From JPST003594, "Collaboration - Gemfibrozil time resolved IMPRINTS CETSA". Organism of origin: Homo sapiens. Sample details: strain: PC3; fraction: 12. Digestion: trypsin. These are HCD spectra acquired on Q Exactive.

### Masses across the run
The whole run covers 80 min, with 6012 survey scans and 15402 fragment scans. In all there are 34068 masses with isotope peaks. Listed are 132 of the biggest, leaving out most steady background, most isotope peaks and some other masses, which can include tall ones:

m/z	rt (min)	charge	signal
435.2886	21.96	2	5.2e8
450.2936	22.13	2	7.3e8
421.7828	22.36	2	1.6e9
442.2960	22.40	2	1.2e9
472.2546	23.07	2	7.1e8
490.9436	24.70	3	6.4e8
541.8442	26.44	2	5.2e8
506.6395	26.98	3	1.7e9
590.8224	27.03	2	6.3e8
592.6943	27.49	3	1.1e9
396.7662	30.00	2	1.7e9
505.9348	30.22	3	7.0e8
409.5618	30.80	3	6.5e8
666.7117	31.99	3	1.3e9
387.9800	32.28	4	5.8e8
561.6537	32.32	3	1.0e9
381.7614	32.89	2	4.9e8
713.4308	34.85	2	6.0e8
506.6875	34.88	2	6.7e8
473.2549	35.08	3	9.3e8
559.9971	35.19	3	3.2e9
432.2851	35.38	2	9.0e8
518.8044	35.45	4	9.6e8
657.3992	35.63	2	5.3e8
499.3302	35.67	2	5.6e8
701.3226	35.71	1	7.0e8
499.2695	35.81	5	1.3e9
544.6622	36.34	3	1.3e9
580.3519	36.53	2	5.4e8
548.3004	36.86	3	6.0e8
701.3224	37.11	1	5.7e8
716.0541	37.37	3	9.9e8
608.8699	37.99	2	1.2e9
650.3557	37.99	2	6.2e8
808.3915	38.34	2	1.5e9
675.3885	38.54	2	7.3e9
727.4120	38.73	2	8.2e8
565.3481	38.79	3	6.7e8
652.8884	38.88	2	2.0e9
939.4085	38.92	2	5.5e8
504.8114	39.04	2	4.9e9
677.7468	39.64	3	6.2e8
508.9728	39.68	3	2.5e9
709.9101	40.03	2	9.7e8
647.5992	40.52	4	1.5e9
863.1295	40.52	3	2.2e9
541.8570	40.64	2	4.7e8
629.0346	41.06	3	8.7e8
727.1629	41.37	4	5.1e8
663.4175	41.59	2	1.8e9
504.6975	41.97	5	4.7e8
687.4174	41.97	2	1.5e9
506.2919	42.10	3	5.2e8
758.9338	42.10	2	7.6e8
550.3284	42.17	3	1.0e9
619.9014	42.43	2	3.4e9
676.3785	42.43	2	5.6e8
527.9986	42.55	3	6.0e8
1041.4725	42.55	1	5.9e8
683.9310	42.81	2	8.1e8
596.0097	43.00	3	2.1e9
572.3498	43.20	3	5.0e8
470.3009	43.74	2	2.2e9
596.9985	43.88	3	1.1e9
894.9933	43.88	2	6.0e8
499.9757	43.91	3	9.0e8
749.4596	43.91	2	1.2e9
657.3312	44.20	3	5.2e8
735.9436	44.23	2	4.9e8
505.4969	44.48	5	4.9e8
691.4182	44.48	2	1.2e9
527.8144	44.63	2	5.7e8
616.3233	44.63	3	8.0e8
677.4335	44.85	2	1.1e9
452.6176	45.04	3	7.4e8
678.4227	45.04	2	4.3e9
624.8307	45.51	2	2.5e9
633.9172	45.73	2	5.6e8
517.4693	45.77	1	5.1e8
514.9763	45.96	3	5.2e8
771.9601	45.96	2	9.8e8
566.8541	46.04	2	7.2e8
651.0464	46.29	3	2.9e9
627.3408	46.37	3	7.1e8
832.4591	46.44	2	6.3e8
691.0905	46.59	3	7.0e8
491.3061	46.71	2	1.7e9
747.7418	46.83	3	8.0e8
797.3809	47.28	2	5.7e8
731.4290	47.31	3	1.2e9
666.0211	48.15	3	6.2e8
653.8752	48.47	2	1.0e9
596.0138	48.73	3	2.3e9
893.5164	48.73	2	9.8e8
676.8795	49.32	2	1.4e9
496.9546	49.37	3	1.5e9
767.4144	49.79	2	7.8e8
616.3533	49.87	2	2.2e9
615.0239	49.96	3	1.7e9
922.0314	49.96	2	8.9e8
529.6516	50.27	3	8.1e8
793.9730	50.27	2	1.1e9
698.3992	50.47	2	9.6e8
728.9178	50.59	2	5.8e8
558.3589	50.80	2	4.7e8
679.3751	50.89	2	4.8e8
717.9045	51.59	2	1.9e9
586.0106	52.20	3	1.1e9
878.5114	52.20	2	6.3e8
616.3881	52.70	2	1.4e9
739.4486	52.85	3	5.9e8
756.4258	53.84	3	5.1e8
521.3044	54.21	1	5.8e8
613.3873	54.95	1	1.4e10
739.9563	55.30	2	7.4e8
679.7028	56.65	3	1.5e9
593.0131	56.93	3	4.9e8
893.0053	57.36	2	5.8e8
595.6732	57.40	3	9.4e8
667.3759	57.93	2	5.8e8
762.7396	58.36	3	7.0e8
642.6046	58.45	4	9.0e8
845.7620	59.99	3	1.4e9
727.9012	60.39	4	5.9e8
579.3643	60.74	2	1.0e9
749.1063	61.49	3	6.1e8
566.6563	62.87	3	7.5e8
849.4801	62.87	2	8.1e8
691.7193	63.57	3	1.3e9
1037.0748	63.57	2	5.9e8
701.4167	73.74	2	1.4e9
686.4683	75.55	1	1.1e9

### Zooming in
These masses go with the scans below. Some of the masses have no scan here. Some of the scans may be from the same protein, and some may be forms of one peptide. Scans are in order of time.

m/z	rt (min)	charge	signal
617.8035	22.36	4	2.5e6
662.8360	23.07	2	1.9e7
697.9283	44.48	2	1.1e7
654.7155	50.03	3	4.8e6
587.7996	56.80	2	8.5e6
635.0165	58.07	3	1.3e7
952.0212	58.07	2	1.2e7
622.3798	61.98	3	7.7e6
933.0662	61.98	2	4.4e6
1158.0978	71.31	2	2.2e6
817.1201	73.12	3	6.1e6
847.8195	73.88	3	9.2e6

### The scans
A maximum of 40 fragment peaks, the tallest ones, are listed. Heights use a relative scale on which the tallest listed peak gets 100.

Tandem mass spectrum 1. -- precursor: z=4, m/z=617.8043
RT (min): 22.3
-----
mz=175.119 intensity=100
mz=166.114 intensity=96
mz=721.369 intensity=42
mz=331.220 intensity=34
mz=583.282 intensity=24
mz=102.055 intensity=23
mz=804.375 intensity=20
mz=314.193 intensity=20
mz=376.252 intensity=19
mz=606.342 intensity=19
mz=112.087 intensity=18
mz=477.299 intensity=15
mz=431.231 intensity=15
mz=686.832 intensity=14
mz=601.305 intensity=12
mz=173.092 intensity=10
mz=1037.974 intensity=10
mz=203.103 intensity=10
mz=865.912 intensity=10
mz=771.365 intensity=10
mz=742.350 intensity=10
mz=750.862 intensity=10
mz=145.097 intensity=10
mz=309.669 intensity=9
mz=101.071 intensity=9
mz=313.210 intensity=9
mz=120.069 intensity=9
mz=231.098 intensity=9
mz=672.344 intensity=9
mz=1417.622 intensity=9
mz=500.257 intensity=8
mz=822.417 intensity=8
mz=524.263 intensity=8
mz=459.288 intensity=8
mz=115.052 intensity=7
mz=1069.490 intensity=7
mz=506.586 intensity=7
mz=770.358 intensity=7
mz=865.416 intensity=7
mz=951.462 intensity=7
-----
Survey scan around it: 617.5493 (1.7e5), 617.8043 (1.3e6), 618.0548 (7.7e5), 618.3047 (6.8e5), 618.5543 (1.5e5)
Peak annotations: 101.071 (imm Q); 102.055 (imm E); 112.087 (imm R-NH3); 145.097 (internal AT-CO); 166.114 (y2++); 173.092 (internal AT); 175.119 (y1); 203.103 (internal TE-CO); 231.098 (internal TE); 309.669 (y5++); 313.210 (y2-H2O); 314.193 (y2-NH3); 331.220 (y2); 376.252 (b1); 431.231 (y8++); 459.288 (b2-H2O); 477.299 (b2); 500.257 (y4-NH3); 506.586 (y14+++); 524.263 (y10++); 583.282 (y16+++); 601.305 (y5-NH3); 606.342 (b3); 672.344 (y6-NH3); 686.832 (y13-NH3++); 721.369 (b4); 750.862 (y14-NH3++); 804.375 (b12++); 822.417 (b5); 865.416 (y16-H2O++); 865.912 (y16-NH3++); 951.462 (b6); 1037.974 (y19-H2O++); 1069.490 (b18++)
Best hit: (tmtpro)-ATEDTEQGREGEATATADRR - 0.99
Protein: Protein AHNAK2 (AHNAK2, Q8IVF2)

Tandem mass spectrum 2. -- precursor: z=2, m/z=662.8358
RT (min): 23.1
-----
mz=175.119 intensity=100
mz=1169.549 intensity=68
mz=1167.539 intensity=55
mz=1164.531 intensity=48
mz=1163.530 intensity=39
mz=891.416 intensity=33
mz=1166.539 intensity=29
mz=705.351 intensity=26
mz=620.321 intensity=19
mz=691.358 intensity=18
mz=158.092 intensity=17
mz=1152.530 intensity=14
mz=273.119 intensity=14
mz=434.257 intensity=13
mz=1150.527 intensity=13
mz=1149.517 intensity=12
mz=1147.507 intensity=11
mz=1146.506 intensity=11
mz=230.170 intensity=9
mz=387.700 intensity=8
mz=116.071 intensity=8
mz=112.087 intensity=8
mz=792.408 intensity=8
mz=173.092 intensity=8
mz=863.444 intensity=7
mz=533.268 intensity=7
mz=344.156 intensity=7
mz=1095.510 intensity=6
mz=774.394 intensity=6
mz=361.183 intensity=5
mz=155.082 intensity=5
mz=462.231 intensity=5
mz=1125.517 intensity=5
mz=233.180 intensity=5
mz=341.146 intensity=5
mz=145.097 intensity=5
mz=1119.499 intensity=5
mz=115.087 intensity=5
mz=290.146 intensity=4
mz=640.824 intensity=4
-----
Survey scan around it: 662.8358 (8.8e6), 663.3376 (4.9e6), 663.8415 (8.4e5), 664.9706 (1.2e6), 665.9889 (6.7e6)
Peak annotations: 112.087 (imm R-NH3); 145.097 (internal AT-CO); 155.082 (internal AT-H2O); 158.092 (y1-NH3); 173.092 (internal AT); 175.119 (y1); 273.119 (y2-NH3); 290.146 (y2); 344.156 (y3-NH3); 361.183 (y3); 434.257 (b1); 462.231 (y4); 533.268 (y5); 620.321 (b3); 691.358 (b4); 705.351 (y7); 774.394 (b5-H2O); 792.408 (b5); 863.444 (b6); 891.416 (y9)
Best hit: (tmtpro)-EGEATATADR - 0.99
Protein: Protein AHNAK2 (AHNAK2, Q8IVF2)

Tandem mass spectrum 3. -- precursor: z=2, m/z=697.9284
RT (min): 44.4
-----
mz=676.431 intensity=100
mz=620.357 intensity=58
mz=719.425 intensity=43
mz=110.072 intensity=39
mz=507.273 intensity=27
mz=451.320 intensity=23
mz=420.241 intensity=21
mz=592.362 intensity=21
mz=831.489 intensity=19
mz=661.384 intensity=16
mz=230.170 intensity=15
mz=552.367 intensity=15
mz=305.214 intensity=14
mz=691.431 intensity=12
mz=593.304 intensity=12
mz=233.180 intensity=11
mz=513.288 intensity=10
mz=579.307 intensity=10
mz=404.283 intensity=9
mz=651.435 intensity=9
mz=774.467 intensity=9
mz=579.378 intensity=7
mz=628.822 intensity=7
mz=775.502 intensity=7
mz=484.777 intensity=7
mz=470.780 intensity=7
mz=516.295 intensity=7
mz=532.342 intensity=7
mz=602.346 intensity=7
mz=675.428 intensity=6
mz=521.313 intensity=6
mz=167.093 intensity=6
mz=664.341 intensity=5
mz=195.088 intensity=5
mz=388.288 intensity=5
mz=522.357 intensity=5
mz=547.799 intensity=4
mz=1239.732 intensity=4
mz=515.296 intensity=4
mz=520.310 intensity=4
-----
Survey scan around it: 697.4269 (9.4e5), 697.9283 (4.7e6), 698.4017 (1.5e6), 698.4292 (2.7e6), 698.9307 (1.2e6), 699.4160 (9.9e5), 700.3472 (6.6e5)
Peak annotations: 305.214 (whole tag); 420.241 (b1); 451.320 (y1); 507.273 (b2); 522.357 (y2); 579.378 (y3); 592.362 (a3); 602.346 (b3-H2O); 620.357 (b3); 676.431 (y4); 691.431 (a4); 719.425 (b4); 775.502 (y5)
Best hit: (tmtpro)-DSLVPGAK(tmtpro) - 0.99
Protein: Protein AHNAK2 (AHNAK2, Q8IVF2)

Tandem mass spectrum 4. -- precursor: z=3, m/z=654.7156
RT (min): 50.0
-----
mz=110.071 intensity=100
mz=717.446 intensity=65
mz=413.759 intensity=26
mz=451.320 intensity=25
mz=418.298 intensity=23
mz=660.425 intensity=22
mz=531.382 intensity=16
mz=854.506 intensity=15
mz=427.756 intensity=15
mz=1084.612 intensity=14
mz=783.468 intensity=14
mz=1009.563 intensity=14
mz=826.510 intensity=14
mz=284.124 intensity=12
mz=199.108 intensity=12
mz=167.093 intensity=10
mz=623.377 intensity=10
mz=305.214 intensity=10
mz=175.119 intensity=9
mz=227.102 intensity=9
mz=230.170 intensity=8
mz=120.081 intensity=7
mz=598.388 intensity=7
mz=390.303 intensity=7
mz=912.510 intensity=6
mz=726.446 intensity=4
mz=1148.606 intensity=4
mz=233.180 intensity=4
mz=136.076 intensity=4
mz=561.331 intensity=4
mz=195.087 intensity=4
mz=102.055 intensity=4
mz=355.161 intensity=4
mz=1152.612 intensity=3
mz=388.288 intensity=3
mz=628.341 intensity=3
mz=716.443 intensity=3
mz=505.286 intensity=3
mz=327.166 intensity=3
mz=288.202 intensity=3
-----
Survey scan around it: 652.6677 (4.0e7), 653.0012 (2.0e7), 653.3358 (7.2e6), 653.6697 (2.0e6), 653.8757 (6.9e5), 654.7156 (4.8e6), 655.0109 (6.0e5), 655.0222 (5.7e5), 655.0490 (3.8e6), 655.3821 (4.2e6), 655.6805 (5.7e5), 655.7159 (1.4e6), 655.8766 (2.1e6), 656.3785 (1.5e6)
Peak annotations: 102.055 (imm E); 110.071 (imm H); 120.081 (imm F); 167.093 (internal GH-CO); 195.087 (internal GH); 199.108 (internal PE-CO); 227.102 (internal PE); 284.124 (internal PEG); 305.214 (whole tag); 355.161 (internal PEGA); 390.303 (a1); 418.298 (b1); 427.756 (b5++); 451.320 (y1); 505.286 (y7++); 531.382 (b2); 598.388 (y2); 660.425 (b3); 717.446 (b4); 726.446 (y4); 783.468 (y5); 826.510 (a5); 854.506 (b5); 912.510 (y6); 1009.563 (y7)
Best hit: (tmtpro)-LLEGHVPEGAGFK(tmtpro) - 0.99
Protein: Protein AHNAK2 (AHNAK2, Q8IVF2)

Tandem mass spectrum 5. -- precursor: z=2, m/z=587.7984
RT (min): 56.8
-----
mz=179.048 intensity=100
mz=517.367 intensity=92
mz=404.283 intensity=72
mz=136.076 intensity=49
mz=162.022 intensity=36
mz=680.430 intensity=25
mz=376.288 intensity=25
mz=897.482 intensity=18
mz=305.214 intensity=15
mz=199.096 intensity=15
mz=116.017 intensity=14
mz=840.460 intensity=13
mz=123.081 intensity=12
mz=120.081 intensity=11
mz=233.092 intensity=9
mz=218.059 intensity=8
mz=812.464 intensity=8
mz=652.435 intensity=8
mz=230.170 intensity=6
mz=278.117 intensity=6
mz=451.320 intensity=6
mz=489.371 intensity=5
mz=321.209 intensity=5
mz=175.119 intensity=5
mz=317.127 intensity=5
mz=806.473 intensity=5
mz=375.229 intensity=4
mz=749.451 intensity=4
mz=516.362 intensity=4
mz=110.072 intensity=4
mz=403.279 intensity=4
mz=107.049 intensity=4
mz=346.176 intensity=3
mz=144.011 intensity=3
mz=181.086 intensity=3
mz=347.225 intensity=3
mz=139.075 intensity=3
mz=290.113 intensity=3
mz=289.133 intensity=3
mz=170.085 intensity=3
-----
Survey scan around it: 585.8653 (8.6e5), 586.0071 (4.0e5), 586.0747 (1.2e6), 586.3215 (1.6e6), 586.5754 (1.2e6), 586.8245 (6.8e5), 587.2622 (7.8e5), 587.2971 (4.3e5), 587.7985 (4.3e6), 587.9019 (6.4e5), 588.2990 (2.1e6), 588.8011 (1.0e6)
Peak annotations: 136.076 (imm Y); 179.048 (y1); 218.059 (internal C(cam)G); 278.117 (y2); 305.214 (whole tag); 317.127 (y3-H2O); 376.288 (a1); 404.283 (b1); 489.371 (a2); 517.367 (b2); 652.435 (a3); 680.430 (b3); 812.464 (a4); 840.460 (b4); 897.482 (b5)
Best hit: (tmtpro)-VLYC(cam)GVC(cam) - 0.99
Protein: Density-regulated protein (DENR, O43583)

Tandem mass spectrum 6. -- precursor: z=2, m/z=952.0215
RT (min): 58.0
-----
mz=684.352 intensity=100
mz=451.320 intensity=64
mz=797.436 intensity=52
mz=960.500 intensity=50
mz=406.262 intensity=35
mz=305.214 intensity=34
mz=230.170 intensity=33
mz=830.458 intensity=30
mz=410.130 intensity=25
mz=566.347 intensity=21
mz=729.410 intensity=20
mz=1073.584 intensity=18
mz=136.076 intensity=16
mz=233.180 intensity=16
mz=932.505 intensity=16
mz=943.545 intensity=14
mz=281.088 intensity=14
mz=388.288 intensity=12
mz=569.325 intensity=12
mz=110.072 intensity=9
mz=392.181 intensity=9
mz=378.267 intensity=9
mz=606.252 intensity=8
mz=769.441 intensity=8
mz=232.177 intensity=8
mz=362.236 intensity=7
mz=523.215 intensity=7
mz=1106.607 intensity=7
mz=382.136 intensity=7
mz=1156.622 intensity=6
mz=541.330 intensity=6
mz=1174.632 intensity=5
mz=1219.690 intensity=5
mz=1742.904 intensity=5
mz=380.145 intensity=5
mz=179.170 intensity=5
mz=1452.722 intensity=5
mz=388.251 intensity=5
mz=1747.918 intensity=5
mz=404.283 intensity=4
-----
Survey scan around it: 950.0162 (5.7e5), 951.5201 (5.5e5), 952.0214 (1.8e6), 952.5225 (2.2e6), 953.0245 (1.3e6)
Peak annotations: 136.076 (imm Y); 305.214 (whole tag); 378.267 (a1); 380.145 (internal TYD); 392.181 (internal YDL); 406.262 (b1); 451.320 (y1); 541.330 (a2); 566.347 (y2); 569.325 (b2); 684.352 (b3); 729.410 (y3); 769.441 (a4); 797.436 (b4); 830.458 (y4); 932.505 (a5); 943.545 (y5); 960.500 (b5); 1073.584 (b6); 1106.607 (y6); 1156.622 (b7-H2O); 1174.632 (b7); 1219.690 (y7); 1452.722 (b9)
Best hit: (tmtpro)-TYDLYITYDK(tmtpro) - 0.99
Protein: Ubiquitin-like-conjugating enzyme ATG3 (ATG3, Q9NT62)

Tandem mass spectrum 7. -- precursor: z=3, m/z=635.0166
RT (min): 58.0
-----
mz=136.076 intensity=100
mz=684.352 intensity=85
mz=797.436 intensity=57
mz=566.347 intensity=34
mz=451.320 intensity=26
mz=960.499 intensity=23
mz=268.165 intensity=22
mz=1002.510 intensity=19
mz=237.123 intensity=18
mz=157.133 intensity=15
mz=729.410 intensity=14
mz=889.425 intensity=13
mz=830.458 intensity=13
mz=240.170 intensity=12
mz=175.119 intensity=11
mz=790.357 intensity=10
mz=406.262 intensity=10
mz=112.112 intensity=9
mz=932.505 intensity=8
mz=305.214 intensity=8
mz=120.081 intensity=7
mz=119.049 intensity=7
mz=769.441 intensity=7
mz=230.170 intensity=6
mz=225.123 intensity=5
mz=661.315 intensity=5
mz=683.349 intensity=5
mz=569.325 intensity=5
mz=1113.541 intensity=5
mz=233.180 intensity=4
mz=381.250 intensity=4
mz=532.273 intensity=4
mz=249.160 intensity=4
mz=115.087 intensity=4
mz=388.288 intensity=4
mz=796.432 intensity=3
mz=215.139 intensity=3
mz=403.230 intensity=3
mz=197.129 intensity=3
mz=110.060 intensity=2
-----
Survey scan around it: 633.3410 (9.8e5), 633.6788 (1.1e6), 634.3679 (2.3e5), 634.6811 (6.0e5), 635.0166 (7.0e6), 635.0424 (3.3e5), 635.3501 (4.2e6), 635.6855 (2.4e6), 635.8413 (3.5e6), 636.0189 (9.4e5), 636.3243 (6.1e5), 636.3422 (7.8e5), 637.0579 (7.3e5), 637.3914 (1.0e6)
Same neutral mass as scan 6, at another charge and at about the same time. Shared peaks include that scan's b2, b3, b4, b5, y1, y2, y3 and y4.
Peak annotations: 136.076 (imm Y); 197.129 (internal IT-H2O); 215.139 (internal IT); 305.214 (whole tag); 406.262 (b1); 451.320 (y1); 566.347 (y2); 569.325 (b2); 684.352 (b3); 729.410 (y3); 769.441 (a4); 797.436 (b4); 830.458 (y4); 932.505 (a5); 960.499 (b5)
Best hit: (tmtpro)-TYDLYITYDK(tmtpro) - 0.99
Protein: Ubiquitin-like-conjugating enzyme ATG3 (ATG3, Q9NT62)

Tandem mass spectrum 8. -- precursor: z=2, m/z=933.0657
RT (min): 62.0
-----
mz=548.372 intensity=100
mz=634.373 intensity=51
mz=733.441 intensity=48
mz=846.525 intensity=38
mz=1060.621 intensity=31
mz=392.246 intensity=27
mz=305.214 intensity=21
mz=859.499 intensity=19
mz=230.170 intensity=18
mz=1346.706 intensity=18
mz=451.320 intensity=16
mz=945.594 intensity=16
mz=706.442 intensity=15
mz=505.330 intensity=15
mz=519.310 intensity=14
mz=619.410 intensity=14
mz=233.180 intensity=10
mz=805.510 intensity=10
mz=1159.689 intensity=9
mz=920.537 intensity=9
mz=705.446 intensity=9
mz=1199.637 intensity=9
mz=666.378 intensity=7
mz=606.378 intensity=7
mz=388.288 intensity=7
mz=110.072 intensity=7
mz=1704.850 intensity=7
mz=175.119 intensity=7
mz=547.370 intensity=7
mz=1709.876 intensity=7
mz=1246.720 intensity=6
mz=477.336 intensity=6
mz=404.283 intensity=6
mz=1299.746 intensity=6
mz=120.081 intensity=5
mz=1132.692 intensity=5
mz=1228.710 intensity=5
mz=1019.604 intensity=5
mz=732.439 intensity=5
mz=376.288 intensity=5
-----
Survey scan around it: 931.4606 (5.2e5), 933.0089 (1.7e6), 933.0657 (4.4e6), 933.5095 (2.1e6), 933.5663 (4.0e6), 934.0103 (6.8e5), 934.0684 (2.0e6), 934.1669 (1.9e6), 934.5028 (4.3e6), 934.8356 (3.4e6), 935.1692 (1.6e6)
Peak annotations: 305.214 (whole tag); 392.246 (b1); 451.320 (y1); 477.336 (a2); 505.330 (b2); 548.372 (y2); 606.378 (a3); 619.410 (y3); 634.373 (b3); 705.446 (a4); 706.442 (y4); 733.441 (b4); 805.510 (y5); 846.525 (b5); 920.537 (y6); 945.594 (b6); 1019.604 (y7); 1060.621 (b7); 1132.692 (y8); 1159.689 (b8); 1228.710 (b9-H2O); 1246.720 (b9); 1299.746 (b10-H2O)
Best hit: (tmtpro)-SIEVLVDVSAPK(tmtpro) - 0.99
Protein: Protein AHNAK2 (AHNAK2, Q8IVF2)

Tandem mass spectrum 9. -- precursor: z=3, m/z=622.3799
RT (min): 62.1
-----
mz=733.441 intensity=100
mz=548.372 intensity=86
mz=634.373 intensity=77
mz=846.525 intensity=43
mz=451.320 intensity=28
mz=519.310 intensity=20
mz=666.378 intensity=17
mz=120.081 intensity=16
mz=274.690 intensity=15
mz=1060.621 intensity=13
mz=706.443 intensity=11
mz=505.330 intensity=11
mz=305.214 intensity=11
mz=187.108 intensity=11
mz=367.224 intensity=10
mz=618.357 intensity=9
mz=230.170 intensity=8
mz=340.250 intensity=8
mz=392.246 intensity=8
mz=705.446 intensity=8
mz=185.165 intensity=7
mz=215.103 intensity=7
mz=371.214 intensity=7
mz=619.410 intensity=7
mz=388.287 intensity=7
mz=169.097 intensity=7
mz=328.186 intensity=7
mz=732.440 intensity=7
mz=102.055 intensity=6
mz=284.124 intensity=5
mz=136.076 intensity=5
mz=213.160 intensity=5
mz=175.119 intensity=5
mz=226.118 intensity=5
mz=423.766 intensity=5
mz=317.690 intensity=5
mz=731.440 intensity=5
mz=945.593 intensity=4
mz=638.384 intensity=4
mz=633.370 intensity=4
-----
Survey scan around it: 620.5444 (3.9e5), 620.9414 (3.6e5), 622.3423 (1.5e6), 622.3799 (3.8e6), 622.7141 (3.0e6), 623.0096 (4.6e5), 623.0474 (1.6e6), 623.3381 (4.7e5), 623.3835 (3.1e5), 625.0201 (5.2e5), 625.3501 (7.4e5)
Same neutral mass as scan 8, in a different charge state and at about the same time. The peaks in common include scan 8's b4, b5, b6, b7, y1, y2, y3 and y4.
Peak annotations: 102.055 (imm E); 169.097 (internal AP); 185.165 (internal VL-CO); 187.108 (internal VS); 213.160 (internal VL); 215.103 (internal VD); 274.690 (y2++); 305.214 (whole tag); 328.186 (internal LVD); 392.246 (b1); 451.320 (y1); 505.330 (b2); 548.372 (y2); 619.410 (y3); 634.373 (b3); 705.446 (a4); 706.443 (y4); 733.441 (b4); 846.525 (b5); 945.593 (b6); 1060.621 (b7)
Best hit: (tmtpro)-SIEVLVDVSAPK(tmtpro) - 0.99
Protein: Protein AHNAK2 (AHNAK2, Q8IVF2)

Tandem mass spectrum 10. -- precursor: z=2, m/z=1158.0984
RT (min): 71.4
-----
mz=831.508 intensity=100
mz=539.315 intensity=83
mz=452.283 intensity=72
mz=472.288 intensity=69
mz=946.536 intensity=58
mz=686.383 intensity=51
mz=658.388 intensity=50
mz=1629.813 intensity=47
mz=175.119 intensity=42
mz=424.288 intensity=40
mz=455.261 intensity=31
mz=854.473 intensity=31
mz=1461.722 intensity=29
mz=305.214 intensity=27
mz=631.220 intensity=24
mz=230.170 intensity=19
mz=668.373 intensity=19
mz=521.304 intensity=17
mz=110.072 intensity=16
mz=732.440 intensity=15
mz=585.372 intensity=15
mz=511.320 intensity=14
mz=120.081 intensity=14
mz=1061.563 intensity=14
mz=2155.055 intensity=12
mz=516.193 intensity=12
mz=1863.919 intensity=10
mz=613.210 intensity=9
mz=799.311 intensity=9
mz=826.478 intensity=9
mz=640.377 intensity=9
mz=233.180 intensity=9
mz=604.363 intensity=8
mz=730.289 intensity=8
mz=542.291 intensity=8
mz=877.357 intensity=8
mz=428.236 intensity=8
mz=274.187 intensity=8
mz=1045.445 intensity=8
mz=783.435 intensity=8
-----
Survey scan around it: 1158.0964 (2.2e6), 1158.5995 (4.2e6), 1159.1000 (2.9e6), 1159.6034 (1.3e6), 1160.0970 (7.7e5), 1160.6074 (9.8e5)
Peak annotations: 120.081 (imm F); 175.119 (y1); 274.187 (y2); 305.214 (whole tag); 424.288 (a1); 452.283 (b1); 455.261 (y4-NH3); 472.288 (y4); 511.320 (a2); 516.193 (internal PSSED); 521.304 (b2-H2O); 539.315 (b2); 585.372 (y5); 631.220 (internal PSSEDD); 658.388 (a3); 668.373 (b3-H2O); 686.383 (b3); 732.440 (y6); 783.435 (b4); 826.478 (a5); 831.508 (y7); 854.473 (b5); 946.536 (y8); 1061.563 (y9); 1461.722 (y13); 1629.813 (y15); 1863.919 (y17)
Best hit: (tmtpro)-FSFPAPSSEDDVFIPTVR - 0.99
Protein: Protein AHNAK2 (AHNAK2, Q8IVF2)

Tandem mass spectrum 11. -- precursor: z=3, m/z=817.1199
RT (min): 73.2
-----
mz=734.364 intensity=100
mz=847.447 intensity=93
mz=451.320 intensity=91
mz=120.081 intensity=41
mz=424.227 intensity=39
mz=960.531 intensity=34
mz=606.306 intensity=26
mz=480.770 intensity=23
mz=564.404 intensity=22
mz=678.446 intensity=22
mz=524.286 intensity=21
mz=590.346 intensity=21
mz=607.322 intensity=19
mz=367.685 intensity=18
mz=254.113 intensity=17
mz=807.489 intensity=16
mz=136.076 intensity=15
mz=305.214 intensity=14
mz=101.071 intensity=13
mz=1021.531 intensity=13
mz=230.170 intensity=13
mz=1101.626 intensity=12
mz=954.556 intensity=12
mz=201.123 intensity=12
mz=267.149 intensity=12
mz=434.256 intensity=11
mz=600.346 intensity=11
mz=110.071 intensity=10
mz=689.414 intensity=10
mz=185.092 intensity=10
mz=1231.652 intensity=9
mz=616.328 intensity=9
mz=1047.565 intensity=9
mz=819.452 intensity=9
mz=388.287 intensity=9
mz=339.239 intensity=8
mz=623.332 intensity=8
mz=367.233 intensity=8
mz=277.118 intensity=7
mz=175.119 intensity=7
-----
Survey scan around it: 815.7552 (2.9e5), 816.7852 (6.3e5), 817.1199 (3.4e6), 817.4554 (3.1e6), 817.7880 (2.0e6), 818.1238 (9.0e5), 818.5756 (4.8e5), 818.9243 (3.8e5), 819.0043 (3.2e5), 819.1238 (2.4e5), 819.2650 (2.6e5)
Peak annotations: 101.071 (imm Q); 120.081 (imm F); 201.123 (internal LS); 277.118 (internal FE); 305.214 (whole tag); 434.256 (b1); 451.320 (y1); 564.404 (y2); 606.306 (b3); 678.446 (y3); 734.364 (b4); 807.489 (y4); 819.452 (a5); 847.447 (b5); 954.556 (y5); 960.531 (b6); 1047.565 (b7); 1101.626 (y6); 1231.652 (b9-H2O)
Best hit: (tmtpro)-EGDQLLSTTVFFENIK(tmtpro) - 0.99
Protein: Protein AHNAK2 (AHNAK2, Q8IVF2)

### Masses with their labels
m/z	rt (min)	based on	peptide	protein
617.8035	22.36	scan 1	(tmtpro)-ATEDTEQGREGEATATADRR	AHNAK2
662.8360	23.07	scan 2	(tmtpro)-EGEATATADR	AHNAK2
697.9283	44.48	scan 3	(tmtpro)-DSLVPGAK(tmtpro)	AHNAK2
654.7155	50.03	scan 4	(tmtpro)-LLEGHVPEGAGFK(tmtpro)	AHNAK2
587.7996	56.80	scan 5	(tmtpro)-VLYC(cam)GVC(cam)	DENR
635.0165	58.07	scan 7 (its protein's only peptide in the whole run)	(tmtpro)-TYDLYITYDK(tmtpro)	ATG3 (rests on one peptide)
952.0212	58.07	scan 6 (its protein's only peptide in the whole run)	(tmtpro)-TYDLYITYDK(tmtpro)	ATG3 (rests on one peptide)
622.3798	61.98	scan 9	(tmtpro)-SIEVLVDVSAPK(tmtpro)	AHNAK2
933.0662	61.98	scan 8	(tmtpro)-SIEVLVDVSAPK(tmtpro)	AHNAK2
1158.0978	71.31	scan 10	(tmtpro)-FSFPAPSSEDDVFIPTVR	AHNAK2
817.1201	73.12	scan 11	(tmtpro)-EGDQLLSTTVFFENIK(tmtpro)	AHNAK2
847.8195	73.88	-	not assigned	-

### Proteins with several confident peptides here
- Scans 1, 2, 3, 4, 8, 9, 10 and 11: 7 peptides of Protein AHNAK2 (AHNAK2, Q8IVF2). These scans cover residues 155-170, 605-624, 1231-1243, 3161-3172, 4719-4726 and 5394-5411 of its 5795 residues.